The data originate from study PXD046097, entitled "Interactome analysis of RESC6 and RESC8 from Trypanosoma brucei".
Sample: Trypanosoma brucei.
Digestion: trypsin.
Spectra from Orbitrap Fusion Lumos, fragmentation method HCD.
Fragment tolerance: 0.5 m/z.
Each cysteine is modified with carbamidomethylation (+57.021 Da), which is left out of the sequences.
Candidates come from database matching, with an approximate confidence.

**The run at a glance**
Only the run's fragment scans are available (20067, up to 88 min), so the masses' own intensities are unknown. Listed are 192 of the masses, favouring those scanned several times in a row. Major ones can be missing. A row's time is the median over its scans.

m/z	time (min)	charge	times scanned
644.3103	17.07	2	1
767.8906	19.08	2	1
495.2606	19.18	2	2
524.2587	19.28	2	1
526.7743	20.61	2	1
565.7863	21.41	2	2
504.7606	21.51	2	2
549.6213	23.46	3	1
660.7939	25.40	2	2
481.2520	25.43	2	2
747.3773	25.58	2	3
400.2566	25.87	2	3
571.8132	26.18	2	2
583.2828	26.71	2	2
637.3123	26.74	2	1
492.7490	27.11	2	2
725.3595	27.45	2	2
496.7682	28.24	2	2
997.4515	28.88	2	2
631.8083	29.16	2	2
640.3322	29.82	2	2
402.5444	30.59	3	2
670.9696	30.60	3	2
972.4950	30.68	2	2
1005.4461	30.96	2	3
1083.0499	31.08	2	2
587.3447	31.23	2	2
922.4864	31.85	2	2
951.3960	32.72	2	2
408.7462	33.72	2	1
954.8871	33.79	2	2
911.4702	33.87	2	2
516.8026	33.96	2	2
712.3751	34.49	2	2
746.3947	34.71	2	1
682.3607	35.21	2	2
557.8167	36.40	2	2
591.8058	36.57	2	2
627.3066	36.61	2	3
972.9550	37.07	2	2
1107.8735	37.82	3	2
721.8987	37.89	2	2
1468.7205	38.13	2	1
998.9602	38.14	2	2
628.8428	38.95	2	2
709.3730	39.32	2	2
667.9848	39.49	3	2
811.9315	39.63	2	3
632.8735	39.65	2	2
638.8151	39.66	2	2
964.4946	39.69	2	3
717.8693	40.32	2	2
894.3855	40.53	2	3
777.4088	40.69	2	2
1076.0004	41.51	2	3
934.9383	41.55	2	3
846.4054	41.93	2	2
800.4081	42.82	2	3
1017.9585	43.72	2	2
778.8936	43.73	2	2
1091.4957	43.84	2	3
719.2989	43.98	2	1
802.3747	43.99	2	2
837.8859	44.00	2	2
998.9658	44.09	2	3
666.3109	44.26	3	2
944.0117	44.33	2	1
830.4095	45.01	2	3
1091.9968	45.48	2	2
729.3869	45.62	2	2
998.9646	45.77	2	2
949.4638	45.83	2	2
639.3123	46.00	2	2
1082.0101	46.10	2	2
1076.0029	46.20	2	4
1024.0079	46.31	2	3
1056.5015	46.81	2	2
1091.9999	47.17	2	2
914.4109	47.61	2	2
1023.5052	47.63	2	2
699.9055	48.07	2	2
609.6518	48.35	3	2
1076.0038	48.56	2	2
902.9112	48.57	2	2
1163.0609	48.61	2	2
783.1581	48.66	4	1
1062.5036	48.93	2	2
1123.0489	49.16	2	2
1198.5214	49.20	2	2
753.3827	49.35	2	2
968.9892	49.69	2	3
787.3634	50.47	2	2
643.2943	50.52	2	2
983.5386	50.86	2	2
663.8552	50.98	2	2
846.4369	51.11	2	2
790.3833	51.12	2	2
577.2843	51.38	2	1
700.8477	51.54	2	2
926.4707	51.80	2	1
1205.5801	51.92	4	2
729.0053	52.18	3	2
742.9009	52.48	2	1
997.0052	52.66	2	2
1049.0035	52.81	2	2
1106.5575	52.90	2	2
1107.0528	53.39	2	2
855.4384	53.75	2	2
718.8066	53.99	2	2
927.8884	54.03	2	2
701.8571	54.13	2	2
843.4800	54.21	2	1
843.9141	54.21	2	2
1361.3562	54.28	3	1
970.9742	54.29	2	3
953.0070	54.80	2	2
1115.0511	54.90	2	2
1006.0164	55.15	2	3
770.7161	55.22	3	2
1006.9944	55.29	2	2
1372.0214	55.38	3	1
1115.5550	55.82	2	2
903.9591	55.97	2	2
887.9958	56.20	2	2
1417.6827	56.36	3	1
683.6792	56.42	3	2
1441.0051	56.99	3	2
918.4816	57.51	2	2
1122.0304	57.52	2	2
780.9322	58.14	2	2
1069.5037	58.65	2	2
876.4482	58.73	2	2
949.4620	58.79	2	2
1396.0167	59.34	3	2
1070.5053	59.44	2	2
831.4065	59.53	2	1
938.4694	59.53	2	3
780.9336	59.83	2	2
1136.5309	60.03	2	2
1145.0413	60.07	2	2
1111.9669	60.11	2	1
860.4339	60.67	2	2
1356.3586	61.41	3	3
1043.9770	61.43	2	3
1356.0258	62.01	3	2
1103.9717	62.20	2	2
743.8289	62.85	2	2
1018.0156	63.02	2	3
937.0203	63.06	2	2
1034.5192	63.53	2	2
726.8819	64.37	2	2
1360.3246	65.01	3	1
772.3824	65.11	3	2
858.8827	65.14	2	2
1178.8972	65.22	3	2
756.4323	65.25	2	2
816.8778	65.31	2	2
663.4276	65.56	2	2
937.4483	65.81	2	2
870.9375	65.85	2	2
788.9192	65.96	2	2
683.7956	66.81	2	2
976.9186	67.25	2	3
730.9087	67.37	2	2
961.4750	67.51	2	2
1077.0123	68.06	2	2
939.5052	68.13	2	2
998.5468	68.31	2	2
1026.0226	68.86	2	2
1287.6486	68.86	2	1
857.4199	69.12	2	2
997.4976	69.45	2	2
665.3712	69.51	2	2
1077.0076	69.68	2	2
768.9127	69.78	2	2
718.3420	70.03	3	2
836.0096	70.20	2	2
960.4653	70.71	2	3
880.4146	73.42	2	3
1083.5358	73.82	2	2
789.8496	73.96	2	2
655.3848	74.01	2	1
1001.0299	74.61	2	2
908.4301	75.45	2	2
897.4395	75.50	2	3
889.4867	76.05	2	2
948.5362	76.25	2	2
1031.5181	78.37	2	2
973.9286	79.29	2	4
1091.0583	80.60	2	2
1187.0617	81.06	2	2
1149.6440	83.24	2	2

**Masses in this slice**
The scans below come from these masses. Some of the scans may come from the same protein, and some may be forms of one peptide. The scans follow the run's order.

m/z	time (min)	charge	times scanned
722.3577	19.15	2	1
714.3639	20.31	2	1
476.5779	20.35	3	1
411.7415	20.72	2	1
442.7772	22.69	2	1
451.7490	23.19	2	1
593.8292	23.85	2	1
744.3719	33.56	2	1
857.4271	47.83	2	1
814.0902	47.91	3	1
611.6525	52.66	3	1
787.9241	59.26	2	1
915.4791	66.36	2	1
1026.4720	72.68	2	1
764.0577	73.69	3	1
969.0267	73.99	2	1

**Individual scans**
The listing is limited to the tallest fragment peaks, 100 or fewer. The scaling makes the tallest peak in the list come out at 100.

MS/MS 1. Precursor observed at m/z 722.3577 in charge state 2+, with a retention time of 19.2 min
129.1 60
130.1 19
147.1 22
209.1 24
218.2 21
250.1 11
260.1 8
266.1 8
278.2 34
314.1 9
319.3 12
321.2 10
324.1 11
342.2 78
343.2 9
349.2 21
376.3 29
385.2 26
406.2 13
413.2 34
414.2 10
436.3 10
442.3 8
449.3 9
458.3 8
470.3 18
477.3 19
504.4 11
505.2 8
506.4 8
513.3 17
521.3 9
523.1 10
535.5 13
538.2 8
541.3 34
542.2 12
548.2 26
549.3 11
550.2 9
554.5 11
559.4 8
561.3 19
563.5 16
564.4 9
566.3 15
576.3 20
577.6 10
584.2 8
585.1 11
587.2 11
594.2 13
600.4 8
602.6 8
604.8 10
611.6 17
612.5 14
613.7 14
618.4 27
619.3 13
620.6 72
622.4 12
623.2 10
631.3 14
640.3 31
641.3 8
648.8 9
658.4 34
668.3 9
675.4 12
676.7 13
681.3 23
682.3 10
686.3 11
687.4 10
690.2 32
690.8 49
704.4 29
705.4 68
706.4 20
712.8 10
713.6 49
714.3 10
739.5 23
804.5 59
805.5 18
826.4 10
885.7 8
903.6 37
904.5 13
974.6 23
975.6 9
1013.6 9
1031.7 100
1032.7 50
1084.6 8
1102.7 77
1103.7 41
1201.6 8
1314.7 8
Peptide call: M(ox)GHAGAVVSGGQGTAK
Conf.: 0.99
Not ruled out: none found
Source protein: Succinate--CoA ligase [ADP-forming] subunit alpha, mitochondrial (Tb03.48O8.710, Q582T6)
Fragment ions: 147.1 is y1, 218.2 is y2, 319.3 is y3, 376.3 is y4, 504.4 is y5, 561.3 is y6, 618.4 is y7, 705.4 is y8, 804.5 is y9, 903.6 is y10, 974.6 is y11, 1031.7 is y12, 1102.7 is y13, 620.6 is y14 2+, 648.8 is y15 2+, 342.2 is b3, 413.2 is b4, 470.3 is b5, 541.3 is b6, 640.3 is b7, 739.5 is b8, 826.4 is b9, 129.1 is y1-H2O, 600.4 is y7-H2O, 1013.6 is y12-H2O, 1084.6 is y13-H2O, 324.1 is b3-H2O, 622.4 is b7-H2O, 314.1 is a3, 385.2 is a4, 442.3 is a5, 513.3 is a6, 713.6 is parent-H2O 2+, 414.2 is b4 13C, 542.2 is b6 13C, 619.3 is y7 13C, 641.3 is b7 13C, 706.4 is y8 13C, 805.5 is y9 13C, 904.5 is y10 13C, 975.6 is y11 13C, 1032.7 is y12 13C, 1103.7 is y13 13C

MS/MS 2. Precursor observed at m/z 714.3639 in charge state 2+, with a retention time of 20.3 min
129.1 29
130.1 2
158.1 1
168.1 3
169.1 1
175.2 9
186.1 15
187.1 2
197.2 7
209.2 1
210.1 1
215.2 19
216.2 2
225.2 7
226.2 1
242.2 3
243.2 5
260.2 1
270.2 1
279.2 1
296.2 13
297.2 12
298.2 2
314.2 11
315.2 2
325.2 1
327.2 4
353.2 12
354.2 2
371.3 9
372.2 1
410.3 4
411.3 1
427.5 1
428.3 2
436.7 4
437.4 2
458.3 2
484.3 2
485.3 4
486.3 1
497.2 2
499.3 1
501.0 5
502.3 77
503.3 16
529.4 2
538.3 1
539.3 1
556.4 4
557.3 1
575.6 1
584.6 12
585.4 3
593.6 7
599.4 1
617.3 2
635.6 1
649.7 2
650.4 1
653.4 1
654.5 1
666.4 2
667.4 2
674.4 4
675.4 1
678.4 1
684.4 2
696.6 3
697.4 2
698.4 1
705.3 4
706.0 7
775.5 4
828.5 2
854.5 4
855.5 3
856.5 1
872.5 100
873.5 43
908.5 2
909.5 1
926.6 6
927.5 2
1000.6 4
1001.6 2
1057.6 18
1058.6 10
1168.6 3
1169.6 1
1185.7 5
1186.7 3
Peptide call: EIQGKPTGDPTER
Conf.: 0.99
Not ruled out: none found
Source protein: NADH dehydrogenase [ubiquinone] 1 alpha subcomplex assembly factor 3 (Tb11.01.1500, Q383V4)
Fragment ions: 175.2 is y1, 502.3 is y4, 674.4 is y6, 775.5 is y7, 872.5 is y8, 436.7 is y8 2+, 1000.6 is y9, 501.0 is y9 2+, 1057.6 is y10, 529.4 is y10 2+, 1185.7 is y11, 593.6 is y11 2+, 243.2 is b2, 371.3 is b3, 428.3 is b4, 556.4 is b5, 327.2 is b6 2+, 926.6 is b9, 485.3 is y4-NH3, 854.5 is y8-H2O, 1168.6 is y11-NH3, 584.6 is y11-H2O 2+, 225.2 is b2-H2O, 353.2 is b3-H2O, 410.3 is b4-H2O, 908.5 is b9-H2O, 215.2 is a2, 372.2 is b3 13C, 486.3 is y4-NH3 13C, 503.3 is y4 13C, 557.3 is b5 13C, 675.4 is y6 13C, 873.5 is y8 13C, 927.5 is b9 13C, 1001.6 is y9 13C, 1058.6 is y10 13C, 1169.6 is y11-NH3 13C, 1186.7 is y11 13C

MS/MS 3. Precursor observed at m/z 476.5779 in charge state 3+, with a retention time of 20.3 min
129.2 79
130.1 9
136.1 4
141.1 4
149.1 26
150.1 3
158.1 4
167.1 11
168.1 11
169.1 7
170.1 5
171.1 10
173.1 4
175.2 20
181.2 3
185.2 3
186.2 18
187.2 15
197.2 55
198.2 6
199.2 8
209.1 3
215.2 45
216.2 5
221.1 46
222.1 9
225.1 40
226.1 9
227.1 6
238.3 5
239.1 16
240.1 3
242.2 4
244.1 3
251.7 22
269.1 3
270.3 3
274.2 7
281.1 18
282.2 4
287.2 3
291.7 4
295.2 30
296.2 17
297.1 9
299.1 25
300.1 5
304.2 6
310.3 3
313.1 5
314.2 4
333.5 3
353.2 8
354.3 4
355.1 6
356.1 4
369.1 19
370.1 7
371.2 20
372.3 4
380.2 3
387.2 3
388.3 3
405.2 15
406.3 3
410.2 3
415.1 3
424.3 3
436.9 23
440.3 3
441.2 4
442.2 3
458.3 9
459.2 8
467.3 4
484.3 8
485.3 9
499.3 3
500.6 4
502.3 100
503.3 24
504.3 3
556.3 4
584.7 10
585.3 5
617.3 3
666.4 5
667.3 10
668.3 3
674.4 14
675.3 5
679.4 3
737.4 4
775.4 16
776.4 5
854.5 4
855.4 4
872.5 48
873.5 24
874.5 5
The same neutral mass as scan 2, at another charge and at about the same time. The peaks in common include that scan's b3, b5, y1, y4, y6, y7, y8 and y8 2+.
Peptide call: EIQGKPTGDPTER
Conf.: 0.99
Not ruled out: none found
Source protein: NADH dehydrogenase [ubiquinone] 1 alpha subcomplex assembly factor 3 (Tb11.01.1500, Q383V4)
Fragment ions: 175.2 is y1, 304.2 is y2, 405.2 is y3, 502.3 is y4, 251.7 is y4 2+, 617.3 is y5, 674.4 is y6, 775.4 is y7, 872.5 is y8, 436.9 is y8 2+, 371.2 is b3, 556.3 is b5, 387.2 is y3-H2O, 484.3 is y4-H2O, 485.3 is y4-NH3, 225.1 is b2-H2O, 410.2 is b4-H2O, 215.2 is a2, 372.3 is b3 13C, 503.3 is y4 13C, 675.3 is y6 13C, 776.4 is y7 13C, 873.5 is y8 13C

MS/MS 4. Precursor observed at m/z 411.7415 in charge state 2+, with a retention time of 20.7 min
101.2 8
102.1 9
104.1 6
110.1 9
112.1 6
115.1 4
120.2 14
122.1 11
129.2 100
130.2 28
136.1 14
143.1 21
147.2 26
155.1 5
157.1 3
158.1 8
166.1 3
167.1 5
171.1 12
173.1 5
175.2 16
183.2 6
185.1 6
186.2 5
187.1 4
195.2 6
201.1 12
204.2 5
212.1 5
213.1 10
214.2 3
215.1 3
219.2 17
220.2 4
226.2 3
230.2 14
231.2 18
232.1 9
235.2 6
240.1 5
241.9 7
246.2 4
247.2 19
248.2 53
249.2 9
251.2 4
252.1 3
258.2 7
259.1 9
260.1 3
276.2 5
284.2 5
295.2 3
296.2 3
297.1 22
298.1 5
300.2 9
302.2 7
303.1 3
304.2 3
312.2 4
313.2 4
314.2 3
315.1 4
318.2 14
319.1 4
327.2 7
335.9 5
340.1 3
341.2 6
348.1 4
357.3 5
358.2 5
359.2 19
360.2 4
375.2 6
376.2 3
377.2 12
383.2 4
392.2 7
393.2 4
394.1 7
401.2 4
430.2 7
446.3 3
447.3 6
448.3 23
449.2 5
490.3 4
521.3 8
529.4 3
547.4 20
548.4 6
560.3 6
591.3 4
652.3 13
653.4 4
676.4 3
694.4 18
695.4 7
Peptide call: KFVAETK
Conf.: 0.99
Not ruled out: none found
Source protein: NADH dehydrogenase [ubiquinone] 1 alpha subcomplex assembly factor 3 (Tb11.01.1500, Q383V4)
Fragment ions: 147.2 is y1, 377.2 is y3, 448.3 is y4, 547.4 is y5, 694.4 is y6, 276.2 is b2, 375.2 is b3, 446.3 is b4, 129.2 is y1-H2O, 230.2 is y2-H2O, 231.2 is y2-NH3, 359.2 is y3-H2O, 430.2 is y4-H2O, 258.2 is b2-H2O, 259.1 is b2-NH3, 357.3 is b3-H2O, 358.2 is b3-NH3, 101.2 is a1, 248.2 is y2 or a2, 120.2 is immonium F, 449.2 is y4 13C, 548.4 is y5 13C, 695.4 is y6 13C

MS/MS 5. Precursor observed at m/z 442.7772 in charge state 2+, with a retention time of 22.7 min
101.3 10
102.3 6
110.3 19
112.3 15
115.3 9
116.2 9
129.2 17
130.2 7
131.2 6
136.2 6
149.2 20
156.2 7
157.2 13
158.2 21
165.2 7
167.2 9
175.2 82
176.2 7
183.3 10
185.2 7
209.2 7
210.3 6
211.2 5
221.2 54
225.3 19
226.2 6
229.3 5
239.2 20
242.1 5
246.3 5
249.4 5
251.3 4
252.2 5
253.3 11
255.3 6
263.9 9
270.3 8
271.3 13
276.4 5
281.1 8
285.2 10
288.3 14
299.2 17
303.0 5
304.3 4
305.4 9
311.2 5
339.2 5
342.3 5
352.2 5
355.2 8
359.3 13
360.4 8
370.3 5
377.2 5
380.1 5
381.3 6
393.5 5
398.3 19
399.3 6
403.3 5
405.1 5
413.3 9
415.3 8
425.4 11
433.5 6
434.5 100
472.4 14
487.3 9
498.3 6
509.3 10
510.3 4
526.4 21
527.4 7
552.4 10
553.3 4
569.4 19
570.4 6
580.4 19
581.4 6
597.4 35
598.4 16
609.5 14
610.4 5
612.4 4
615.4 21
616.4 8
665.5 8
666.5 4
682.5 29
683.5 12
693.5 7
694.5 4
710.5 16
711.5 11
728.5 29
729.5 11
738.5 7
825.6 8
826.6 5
Peptide call: RLQQALR
Conf.: 0.99
Not ruled out: none found
Source protein: NADH dehydrogenase [ubiquinone] 1 alpha subcomplex assembly factor 3 (Tb11.01.1500, Q383V4)
Fragment ions: 175.2 is y1, 288.3 is y2, 359.3 is y3, 487.3 is y4, 615.4 is y5, 728.5 is y6, 398.3 is b3, 526.4 is b4, 597.4 is b5, 710.5 is b6, 157.2 is y1-H2O, 158.2 is y1-NH3, 271.3 is y2-NH3, 342.3 is y3-NH3, 252.2 is b2-H2O, 253.3 is b2-NH3, 381.3 is b3-NH3, 509.3 is b4-NH3, 580.4 is b5-NH3, 693.5 is b6-NH3, 129.2 is a1, 370.3 is a3, 498.3 is a4, 569.4 is a5, 682.5 is a6, 399.3 is b3 13C, 510.3 is b4-NH3 13C, 527.4 is b4 13C, 581.4 is b5-NH3 13C, 616.4 is y5 13C, 729.5 is y6 13C

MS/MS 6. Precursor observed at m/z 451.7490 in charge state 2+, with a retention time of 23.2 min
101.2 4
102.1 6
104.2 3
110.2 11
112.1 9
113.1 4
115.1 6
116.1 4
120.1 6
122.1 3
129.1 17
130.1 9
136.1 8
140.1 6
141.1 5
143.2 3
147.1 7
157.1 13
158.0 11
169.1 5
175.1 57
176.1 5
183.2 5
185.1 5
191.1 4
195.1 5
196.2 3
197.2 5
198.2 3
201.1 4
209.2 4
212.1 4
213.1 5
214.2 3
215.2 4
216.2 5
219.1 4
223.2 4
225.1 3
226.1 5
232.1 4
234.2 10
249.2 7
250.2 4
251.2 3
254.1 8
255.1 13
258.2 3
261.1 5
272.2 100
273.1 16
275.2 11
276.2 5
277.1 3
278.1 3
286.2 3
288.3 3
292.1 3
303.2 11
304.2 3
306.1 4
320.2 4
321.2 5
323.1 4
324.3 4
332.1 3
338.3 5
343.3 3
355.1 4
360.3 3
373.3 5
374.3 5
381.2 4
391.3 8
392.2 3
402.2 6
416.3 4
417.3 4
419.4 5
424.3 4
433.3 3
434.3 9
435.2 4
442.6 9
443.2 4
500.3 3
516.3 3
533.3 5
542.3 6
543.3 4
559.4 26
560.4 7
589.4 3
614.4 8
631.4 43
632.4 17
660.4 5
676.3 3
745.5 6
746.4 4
Peptide call: RYVPDPR
Conf.: 0.98
Not ruled out: none found
Source protein: NADH dehydrogenase [ubiquinone] 1 alpha subcomplex assembly factor 3 (Tb11.01.1500, Q383V4)
Fragment ions: 175.1 is y1, 272.2 is y2, 320.2 is b2, 419.4 is b3, 516.3 is b4, 631.4 is b5, 157.1 is y1-H2O, 255.1 is y2-NH3, 303.2 is b2-NH3, 402.2 is b3-NH3, 614.4 is b5-NH3, 129.1 is a1, 391.3 is a3, 442.6 is parent-H2O 2+, 136.1 is immonium Y, 632.4 is b5 13C

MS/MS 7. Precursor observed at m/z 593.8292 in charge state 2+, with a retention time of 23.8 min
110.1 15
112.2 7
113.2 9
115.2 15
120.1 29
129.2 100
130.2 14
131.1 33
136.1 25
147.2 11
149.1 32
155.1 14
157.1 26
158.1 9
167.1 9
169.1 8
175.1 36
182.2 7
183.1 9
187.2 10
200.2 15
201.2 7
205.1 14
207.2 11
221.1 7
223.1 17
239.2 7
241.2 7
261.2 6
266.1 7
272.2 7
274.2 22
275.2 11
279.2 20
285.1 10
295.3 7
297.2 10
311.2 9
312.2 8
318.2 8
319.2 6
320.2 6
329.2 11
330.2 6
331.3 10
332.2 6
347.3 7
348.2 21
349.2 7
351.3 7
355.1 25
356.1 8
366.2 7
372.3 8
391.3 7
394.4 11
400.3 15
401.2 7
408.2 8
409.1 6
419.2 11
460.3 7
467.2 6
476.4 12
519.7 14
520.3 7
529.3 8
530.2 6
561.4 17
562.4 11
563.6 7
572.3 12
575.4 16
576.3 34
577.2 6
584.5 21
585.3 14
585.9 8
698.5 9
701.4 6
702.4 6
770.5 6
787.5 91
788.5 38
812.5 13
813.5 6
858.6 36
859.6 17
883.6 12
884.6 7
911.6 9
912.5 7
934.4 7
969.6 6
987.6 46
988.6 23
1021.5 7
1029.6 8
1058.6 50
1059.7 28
Peptide call: KAEAPETIATR
Conf.: 0.99
Not ruled out: none found
Source protein: Cilia- and flagella-associated protein 206 (Tb10.6k15.1760, Q38A96)
Fragment ions: 175.1 is y1, 347.3 is y3, 460.3 is y4, 561.4 is y5, 787.5 is y7, 394.4 is y7 2+, 858.6 is y8, 987.6 is y9, 1058.6 is y10, 200.2 is b2, 329.2 is b3, 400.3 is b4, 911.6 is b9, 157.1 is y1-H2O, 770.5 is y7-NH3, 969.6 is y9-H2O, 182.2 is b2-H2O, 183.1 is b2-NH3, 311.2 is b3-H2O, 372.3 is a4, 812.5 is a8, 788.5 is y7 13C, 859.6 is y8 13C, 912.5 is b9 13C, 988.6 is y9 13C, 1059.7 is y10 13C

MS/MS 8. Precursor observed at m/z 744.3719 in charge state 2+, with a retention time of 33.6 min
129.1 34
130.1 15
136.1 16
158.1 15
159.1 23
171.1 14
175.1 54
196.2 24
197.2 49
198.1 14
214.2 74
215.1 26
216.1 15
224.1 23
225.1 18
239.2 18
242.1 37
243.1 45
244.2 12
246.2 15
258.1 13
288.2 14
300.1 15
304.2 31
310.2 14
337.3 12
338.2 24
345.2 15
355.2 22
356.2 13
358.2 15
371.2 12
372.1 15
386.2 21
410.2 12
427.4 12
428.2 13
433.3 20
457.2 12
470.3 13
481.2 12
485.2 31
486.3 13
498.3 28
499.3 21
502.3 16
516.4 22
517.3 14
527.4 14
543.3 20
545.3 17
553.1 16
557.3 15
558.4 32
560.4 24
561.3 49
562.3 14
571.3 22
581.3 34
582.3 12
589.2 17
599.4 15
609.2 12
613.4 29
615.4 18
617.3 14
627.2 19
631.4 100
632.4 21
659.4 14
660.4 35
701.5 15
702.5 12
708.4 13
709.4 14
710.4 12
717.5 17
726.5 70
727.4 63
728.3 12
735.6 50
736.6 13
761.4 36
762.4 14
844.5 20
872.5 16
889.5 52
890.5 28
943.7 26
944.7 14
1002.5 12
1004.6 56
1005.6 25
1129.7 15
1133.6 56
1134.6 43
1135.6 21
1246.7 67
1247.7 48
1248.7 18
Peptide call: QLLEDQTVQEER
Conf.: 0.99
Not ruled out: none found
Source protein: Cilia- and flagella-associated protein 206 (Tb10.6k15.1760, Q38A96)
Fragment ions: 175.1 is y1, 304.2 is y2, 433.3 is y3, 561.3 is y4, 660.4 is y5, 761.4 is y6, 889.5 is y7, 1004.6 is y8, 1133.6 is y9, 1246.7 is y10, 242.1 is b2, 355.2 is b3, 599.4 is b5, 543.3 is y4-H2O, 224.1 is b2-H2O, 337.3 is b3-H2O, 338.2 is b3-NH3, 581.3 is b5-H2O, 709.4 is b6-H2O, 214.2 is a2, 571.3 is a5, 735.6 is parent-H2O 2+, 562.3 is y4 13C, 762.4 is y6 13C, 890.5 is y7 13C, 1005.6 is y8 13C, 1134.6 is y9 13C, 1247.7 is y10 13C

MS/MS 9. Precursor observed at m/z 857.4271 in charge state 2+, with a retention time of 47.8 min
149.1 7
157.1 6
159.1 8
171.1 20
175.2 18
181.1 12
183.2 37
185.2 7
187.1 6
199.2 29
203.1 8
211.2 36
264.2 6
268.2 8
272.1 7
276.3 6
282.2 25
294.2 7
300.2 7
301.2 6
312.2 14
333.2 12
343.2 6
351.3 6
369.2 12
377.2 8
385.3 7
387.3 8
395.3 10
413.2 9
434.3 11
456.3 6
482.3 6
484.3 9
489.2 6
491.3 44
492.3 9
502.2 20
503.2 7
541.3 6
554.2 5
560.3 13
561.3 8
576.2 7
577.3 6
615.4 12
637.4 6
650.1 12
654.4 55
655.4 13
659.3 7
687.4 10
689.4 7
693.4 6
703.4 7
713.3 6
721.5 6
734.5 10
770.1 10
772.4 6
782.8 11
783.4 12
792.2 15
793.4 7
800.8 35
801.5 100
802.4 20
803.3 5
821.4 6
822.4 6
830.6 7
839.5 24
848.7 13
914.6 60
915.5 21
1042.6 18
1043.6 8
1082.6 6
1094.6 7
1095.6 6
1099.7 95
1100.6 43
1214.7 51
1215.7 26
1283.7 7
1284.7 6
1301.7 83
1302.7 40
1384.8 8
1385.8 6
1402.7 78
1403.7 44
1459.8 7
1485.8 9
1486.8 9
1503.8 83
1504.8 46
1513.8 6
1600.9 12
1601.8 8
Peptide call: LPTTSDGQLFYGTGTR
Conf.: 0.99
Not ruled out: none found
Source protein: NADH dehydrogenase [ubiquinone] 1 alpha subcomplex assembly factor 3 (Tb11.01.1500, Q383V4)
Fragment ions: 175.2 is y1, 276.3 is y2, 333.2 is y3, 434.3 is y4, 491.3 is y5, 654.4 is y6, 801.5 is y7, 914.6 is y8, 1042.6 is y9, 1099.7 is y10, 1214.7 is y11, 1301.7 is y12, 1402.7 is y13, 1503.8 is y14, 1600.9 is y15, 800.8 is y15 2+, 211.2 is b2, 312.2 is b3, 413.2 is b4, 615.4 is b6, 637.4 is y6-NH3, 1082.6 is y10-NH3, 1283.7 is y12-H2O, 1384.8 is y13-H2O, 1485.8 is y14-H2O, 1486.8 is y14-NH3, 792.2 is y15-H2O 2+, 294.2 is b3-H2O, 395.3 is b4-H2O, 482.3 is b5-H2O, 183.2 is a2, 385.3 is a4, 772.4 is a8, 783.4 is b8-NH3 or y7-H2O, 848.7 is parent-H2O 2+, 492.3 is y5 13C, 655.4 is y6 13C, 802.4 is y7 13C, 915.5 is y8 13C, 1100.6 is y10 13C, 1215.7 is y11 13C, 1302.7 is y12 13C, 1403.7 is y13 13C, 1504.8 is y14 13C, 1601.8 is y15 13C

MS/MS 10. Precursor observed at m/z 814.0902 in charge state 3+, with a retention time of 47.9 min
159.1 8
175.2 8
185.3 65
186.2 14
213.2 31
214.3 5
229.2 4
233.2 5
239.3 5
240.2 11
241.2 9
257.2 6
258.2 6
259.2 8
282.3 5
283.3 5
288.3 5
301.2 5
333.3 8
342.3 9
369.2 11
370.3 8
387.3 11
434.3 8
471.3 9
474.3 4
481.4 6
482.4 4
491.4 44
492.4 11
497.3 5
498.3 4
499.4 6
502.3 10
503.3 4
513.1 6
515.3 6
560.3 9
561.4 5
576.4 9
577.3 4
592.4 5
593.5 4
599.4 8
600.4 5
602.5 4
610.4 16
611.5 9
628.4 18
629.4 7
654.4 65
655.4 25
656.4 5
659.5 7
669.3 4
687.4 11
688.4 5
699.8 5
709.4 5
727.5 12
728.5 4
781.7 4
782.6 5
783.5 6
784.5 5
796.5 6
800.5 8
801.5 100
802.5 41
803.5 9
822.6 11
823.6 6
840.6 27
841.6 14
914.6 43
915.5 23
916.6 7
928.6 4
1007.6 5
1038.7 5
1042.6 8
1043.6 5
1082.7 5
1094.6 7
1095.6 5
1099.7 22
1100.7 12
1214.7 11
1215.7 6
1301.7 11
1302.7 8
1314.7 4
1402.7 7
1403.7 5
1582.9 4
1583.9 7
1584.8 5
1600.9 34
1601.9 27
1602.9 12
Relative to scan 9, this peptide measures about 726.41 Da heavier. Recurring here: scan 9's y7, y8, y9, y10, y11, y12, y13 and y15. Moved by the same mass: scan 9's b3 to 1038.7 (b9 here).
Peptide call: LVEEQKLPTTSDGQLFYGTGTR
Conf.: 0.99
Not ruled out: none found
Source protein: NADH dehydrogenase [ubiquinone] 1 alpha subcomplex assembly factor 3 (Tb11.01.1500, Q383V4)
Fragment ions: 175.2 is y1, 333.3 is y3, 434.3 is y4, 491.4 is y5, 654.4 is y6, 801.5 is y7, 914.6 is y8, 1042.6 is y9, 1099.7 is y10, 1214.7 is y11, 1301.7 is y12, 1402.7 is y13, 1600.9 is y15, 213.2 is b2, 342.3 is b3, 471.3 is b4, 599.4 is b5, 727.5 is b6, 840.6 is b7, 1038.7 is b9, 258.2 is y2-H2O, 259.2 is y2-NH3, 474.3 is y5-NH3, 783.5 is y7-H2O, 1082.7 is y10-NH3, 1582.9 is y15-H2O, 1583.9 is y15-NH3, 709.4 is b6-H2O, 822.6 is b7-H2O, 185.3 is a2, 492.4 is y5 13C, 655.4 is y6 13C, 728.5 is b6 13C, 802.5 is y7 13C, 841.6 is b7 13C, 915.5 is y8 13C, 1043.6 is y9 13C, 1100.7 is y10 13C, 1215.7 is y11 13C, 1302.7 is y12 13C, 1403.7 is y13 13C, 1584.8 is y15-NH3 13C, 1601.9 is y15 13C

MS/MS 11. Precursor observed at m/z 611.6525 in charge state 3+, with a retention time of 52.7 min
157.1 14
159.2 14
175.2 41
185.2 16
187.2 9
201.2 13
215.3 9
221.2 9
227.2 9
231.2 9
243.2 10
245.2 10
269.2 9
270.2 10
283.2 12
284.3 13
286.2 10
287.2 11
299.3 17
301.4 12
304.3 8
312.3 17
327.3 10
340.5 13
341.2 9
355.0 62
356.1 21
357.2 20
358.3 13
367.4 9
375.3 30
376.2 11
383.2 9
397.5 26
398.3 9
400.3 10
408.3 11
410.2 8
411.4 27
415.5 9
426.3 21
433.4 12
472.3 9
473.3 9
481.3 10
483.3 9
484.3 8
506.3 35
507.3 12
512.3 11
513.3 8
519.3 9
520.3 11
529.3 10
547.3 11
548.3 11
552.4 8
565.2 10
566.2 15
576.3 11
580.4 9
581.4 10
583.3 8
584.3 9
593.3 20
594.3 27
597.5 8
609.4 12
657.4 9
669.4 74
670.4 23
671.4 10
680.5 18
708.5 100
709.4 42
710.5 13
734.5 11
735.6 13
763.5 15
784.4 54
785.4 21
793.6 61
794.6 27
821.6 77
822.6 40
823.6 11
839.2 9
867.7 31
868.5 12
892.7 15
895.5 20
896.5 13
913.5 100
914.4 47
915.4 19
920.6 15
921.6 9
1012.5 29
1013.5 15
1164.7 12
Peptide call: VGIRPGQLVEDYMAER
Conf.: 0.99
Not ruled out: none found
Source protein: NADH dehydrogenase [ubiquinone] 1 alpha subcomplex assembly factor 3 (Tb11.01.1500, Q383V4)
Fragment ions: 175.2 is y1, 304.3 is y2, 375.3 is y3, 506.3 is y4, 669.4 is y5, 784.4 is y6, 913.5 is y7, 1012.5 is y8, 839.2 is y14 2+, 867.7 is y15 2+, 157.1 is b2, 270.2 is b3, 426.3 is b4, 580.4 is b6, 708.5 is b7, 355.0 is b7 2+, 821.6 is b8, 411.4 is b8 2+, 920.6 is b9, 1164.7 is b11, 287.2 is y2-NH3, 680.5 is a7, 376.2 is y3 13C, 507.3 is y4 13C, 670.4 is y5 13C, 709.4 is b7 13C, 785.4 is y6 13C, 822.6 is b8 13C, 914.4 is y7 13C, 921.6 is b9 13C, 1013.5 is y8 13C

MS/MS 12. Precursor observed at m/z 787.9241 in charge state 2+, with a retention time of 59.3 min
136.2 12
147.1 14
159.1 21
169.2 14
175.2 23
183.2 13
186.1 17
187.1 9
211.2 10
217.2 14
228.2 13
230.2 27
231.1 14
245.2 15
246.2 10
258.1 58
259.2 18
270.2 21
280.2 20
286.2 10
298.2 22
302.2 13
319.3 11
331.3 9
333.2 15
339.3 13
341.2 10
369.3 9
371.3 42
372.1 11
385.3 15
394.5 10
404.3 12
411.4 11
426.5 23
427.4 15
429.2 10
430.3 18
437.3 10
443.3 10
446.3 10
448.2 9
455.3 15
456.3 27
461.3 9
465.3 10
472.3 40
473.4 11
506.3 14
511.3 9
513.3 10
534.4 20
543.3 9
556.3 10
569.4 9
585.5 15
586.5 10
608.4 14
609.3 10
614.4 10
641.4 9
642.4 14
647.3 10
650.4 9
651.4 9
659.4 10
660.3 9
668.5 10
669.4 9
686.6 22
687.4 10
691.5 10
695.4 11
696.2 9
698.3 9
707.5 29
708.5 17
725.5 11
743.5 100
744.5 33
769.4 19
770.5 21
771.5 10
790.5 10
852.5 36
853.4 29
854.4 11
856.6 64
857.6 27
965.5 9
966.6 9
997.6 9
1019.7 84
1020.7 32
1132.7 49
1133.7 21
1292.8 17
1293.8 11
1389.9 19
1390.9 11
Peptide call: ANPCLYLGTLPLSR
Conf.: 0.99
Not ruled out: none found
Source protein: Cilia- and flagella-associated protein 206 (Tb10.6k15.1760, Q38A96)
Fragment ions: 175.2 is y1, 472.3 is y4, 585.5 is y5, 686.6 is y6, 743.5 is y7, 856.6 is y8, 1019.7 is y9, 1132.7 is y10, 1292.8 is y11, 1389.9 is y12, 186.1 is b2, 443.3 is b4, 556.3 is b5, 245.2 is y2-NH3, 455.3 is y4-NH3, 668.5 is y6-H2O, 725.5 is y7-H2O, 169.2 is b2-NH3, 691.5 is a6, 136.2 is immonium Y, 473.4 is y4 13C, 687.4 is y6 13C, 744.5 is y7 13C, 857.6 is y8 13C, 1020.7 is y9 13C, 1133.7 is y10 13C, 1293.8 is y11 13C, 1390.9 is y12 13C

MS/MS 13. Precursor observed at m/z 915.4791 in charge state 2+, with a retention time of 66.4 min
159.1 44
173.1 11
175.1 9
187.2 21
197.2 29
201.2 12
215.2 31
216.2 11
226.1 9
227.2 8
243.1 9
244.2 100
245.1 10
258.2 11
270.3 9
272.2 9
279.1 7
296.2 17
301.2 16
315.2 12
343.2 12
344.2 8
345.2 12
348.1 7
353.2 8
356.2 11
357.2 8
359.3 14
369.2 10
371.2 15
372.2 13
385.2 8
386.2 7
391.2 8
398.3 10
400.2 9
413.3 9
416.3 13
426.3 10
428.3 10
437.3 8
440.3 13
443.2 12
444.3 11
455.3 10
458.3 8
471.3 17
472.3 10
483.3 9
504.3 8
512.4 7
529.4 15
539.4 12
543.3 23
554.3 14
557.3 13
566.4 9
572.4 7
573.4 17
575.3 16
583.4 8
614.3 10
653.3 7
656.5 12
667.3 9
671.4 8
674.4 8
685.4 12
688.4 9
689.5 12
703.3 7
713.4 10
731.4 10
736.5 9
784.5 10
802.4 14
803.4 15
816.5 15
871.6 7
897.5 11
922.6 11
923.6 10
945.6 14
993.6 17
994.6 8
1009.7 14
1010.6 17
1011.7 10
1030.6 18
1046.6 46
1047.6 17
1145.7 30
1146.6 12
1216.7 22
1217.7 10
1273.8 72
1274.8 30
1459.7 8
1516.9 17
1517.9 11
Peptide call: ITVGWGAVTECLALDPK
Conf.: 0.99
Not ruled out: none found
Source protein: Elongation factor TU, putative (Tb10.389.0070, Q388R1)
Fragment ions: 244.2 is y2, 359.3 is y3, 543.3 is y5, 656.5 is y6, 816.5 is y7, 945.6 is y8, 1046.6 is y9, 1145.7 is y10, 573.4 is y10 2+, 1216.7 is y11, 1273.8 is y12, 1459.7 is y13, 1516.9 is y14, 215.2 is b2, 371.2 is b4, 557.3 is b5, 614.3 is b6, 685.4 is b7, 784.5 is b8, 455.3 is y4-NH3, 197.2 is b2-H2O, 296.2 is b3-H2O, 353.2 is b4-H2O, 539.4 is b5-H2O, 667.3 is b7-H2O, 187.2 is a2, 343.2 is a4, 529.4 is a5, 159.1 is immonium W, 1047.6 is y9 13C, 1146.6 is y10 13C, 1217.7 is y11 13C, 1274.8 is y12 13C, 1517.9 is y14 13C

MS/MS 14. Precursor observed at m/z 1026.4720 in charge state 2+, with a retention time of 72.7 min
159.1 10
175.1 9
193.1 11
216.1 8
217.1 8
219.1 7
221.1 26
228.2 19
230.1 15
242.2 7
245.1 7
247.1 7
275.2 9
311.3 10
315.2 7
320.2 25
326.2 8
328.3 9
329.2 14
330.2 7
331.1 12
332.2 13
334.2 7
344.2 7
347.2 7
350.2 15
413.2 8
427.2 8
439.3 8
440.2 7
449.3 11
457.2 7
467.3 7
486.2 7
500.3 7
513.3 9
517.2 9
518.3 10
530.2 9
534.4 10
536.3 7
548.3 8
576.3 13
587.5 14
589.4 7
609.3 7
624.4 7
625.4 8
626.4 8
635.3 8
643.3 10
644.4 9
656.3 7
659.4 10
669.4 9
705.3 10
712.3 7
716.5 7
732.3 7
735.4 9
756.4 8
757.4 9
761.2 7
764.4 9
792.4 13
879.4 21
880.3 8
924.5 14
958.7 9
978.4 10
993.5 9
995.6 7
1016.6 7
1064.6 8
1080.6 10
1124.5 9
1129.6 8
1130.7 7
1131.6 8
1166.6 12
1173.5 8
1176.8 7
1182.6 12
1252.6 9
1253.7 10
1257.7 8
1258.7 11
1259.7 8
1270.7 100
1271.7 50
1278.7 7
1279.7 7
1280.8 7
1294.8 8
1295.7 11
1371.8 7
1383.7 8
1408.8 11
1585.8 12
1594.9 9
Peptide call: GYVFSDIPFFSSENDAEK
Conf.: 0.99
Not ruled out: none found
Source protein: Cilia- and flagella-associated protein 206 (Tb10.6k15.1760, Q38A96)
Fragment ions: 347.2 is y3, 576.3 is y5, 705.3 is y6, 792.4 is y7, 1173.5 is y10, 587.5 is y10 2+, 1270.7 is y11, 1383.7 is y12, 1585.8 is y14, 221.1 is b2, 320.2 is b3, 467.3 is b4, 669.4 is b6, 329.2 is y3-H2O, 449.3 is b4-H2O, 536.3 is b5-H2O, 764.4 is b7-H2O, 193.1 is a2, 439.3 is a4, 879.4 is y8 or b8, 1271.7 is y11 13C

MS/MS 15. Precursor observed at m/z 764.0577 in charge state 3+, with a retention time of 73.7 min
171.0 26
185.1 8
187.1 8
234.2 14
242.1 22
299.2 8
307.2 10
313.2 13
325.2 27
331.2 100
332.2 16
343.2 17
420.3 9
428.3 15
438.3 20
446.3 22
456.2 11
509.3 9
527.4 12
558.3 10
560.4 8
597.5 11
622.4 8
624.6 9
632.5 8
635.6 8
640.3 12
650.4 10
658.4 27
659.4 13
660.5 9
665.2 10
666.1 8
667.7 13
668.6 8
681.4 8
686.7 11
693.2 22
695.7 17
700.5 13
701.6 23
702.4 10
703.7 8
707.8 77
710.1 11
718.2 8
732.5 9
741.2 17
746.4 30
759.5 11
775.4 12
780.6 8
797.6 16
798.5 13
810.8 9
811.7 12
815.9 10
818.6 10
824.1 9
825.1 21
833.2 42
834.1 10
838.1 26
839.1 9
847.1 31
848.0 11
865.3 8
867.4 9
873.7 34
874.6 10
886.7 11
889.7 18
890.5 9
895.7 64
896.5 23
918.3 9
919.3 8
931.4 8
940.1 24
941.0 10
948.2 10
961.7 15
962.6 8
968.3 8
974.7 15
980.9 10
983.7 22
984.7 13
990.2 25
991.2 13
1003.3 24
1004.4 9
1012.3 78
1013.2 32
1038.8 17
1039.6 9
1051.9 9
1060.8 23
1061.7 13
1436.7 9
Peptide call: unassigned

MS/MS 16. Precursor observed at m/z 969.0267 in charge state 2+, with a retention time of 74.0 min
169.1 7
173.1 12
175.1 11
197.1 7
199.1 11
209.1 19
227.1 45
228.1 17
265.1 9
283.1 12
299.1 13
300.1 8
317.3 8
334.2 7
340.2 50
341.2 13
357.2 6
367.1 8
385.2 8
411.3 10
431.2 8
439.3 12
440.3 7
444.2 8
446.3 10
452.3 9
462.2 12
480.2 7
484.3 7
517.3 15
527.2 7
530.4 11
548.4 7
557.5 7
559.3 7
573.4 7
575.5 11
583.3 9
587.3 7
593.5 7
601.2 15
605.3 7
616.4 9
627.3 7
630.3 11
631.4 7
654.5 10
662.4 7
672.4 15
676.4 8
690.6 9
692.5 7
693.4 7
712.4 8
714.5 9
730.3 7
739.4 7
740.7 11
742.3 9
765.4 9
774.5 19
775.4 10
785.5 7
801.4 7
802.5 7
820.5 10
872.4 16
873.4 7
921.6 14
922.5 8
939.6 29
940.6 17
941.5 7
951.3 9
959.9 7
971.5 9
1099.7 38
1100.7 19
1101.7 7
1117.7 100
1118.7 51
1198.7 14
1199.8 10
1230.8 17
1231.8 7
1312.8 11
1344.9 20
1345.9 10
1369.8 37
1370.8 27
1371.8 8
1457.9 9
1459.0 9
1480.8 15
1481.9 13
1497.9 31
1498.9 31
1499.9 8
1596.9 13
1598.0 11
Peptide call: AGSTYLNLPVFGTVAEAVK
Conf.: 0.98
Not ruled out: none found
Source protein: Succinate--CoA ligase [ADP-forming] subunit alpha, mitochondrial (Tb03.48O8.710, Q582T6)
Fragment ions: 446.3 is y4, 517.3 is y5, 616.4 is y6, 774.5 is y8, 921.6 is y9, 1117.7 is y11, 559.3 is y11 2+, 1230.8 is y12, 1344.9 is y13, 1457.9 is y14, 480.2 is b5, 593.5 is b6, 820.5 is b8, 1099.7 is y11-H2O, 299.1 is b4-H2O, 462.2 is b5-H2O, 452.3 is a5, 775.4 is y8 13C, 922.5 is y9 13C, 1118.7 is y11 13C, 1231.8 is y12 13C, 1345.9 is y13 13C, 1459.0 is y14 13C

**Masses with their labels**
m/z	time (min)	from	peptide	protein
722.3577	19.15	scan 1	M(ox)GHAGAVVSGGQGTAK	Tb03.48O8.710
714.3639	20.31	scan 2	EIQGKPTGDPTER	NADH dehydrogenase [ubiquinone] 1 alpha subcomplex assembly factor 3 (Q383V4)
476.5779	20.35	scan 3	EIQGKPTGDPTER	NADH dehydrogenase [ubiquinone] 1 alpha subcomplex assembly factor 3 (Q383V4)
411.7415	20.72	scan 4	KFVAETK	NADH dehydrogenase [ubiquinone] 1 alpha subcomplex assembly factor 3 (Q383V4)
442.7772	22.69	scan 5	RLQQALR	NADH dehydrogenase [ubiquinone] 1 alpha subcomplex assembly factor 3 (Q383V4)
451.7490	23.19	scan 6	RYVPDPR	NADH dehydrogenase [ubiquinone] 1 alpha subcomplex assembly factor 3 (Q383V4)
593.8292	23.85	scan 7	KAEAPETIATR	Cilia- and flagella-associated protein 206 (Q38A96)
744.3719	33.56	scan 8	QLLEDQTVQEER	Cilia- and flagella-associated protein 206 (Q38A96)
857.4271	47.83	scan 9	LPTTSDGQLFYGTGTR	NADH dehydrogenase [ubiquinone] 1 alpha subcomplex assembly factor 3 (Q383V4)
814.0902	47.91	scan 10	LVEEQKLPTTSDGQLFYGTGTR	NADH dehydrogenase [ubiquinone] 1 alpha subcomplex assembly factor 3 (Q383V4)
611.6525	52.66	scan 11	VGIRPGQLVEDYMAER	NADH dehydrogenase [ubiquinone] 1 alpha subcomplex assembly factor 3 (Q383V4)
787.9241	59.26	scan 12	ANPCLYLGTLPLSR	Cilia- and flagella-associated protein 206 (Q38A96)
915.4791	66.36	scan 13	ITVGWGAVTECLALDPK	Elongation factor TU, putative (Q388R1)
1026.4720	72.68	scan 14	GYVFSDIPFFSSENDAEK	Cilia- and flagella-associated protein 206 (Q38A96)
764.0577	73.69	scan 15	unknown	-
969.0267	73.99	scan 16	AGSTYLNLPVFGTVAEAVK	Tb03.48O8.710

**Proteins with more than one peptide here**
- Scans 1 and 16: 2 peptides of Succinate--CoA ligase [ADP-forming] subunit alpha, mitochondrial (Tb03.48O8.710, Q582T6). These scans cover residues 50-68 and 253-268 of its 301 residues.
- Scans 2, 3, 4, 5, 6, 9, 10 and 11: 7 peptides of NADH dehydrogenase [ubiquinone] 1 alpha subcomplex assembly factor 3 (Tb11.01.1500, Q383V4). These scans cover residues 31-37, 64-79, 94-115, 159-165 and 489-508 of its 629 residues.
- Scans 7, 8, 12 and 14: 4 peptides of Cilia- and flagella-associated protein 206 (Tb10.6k15.1760, Q38A96). These scans cover residues 457-474, 585-596, 768-781 and 903-913 of its 2169 residues.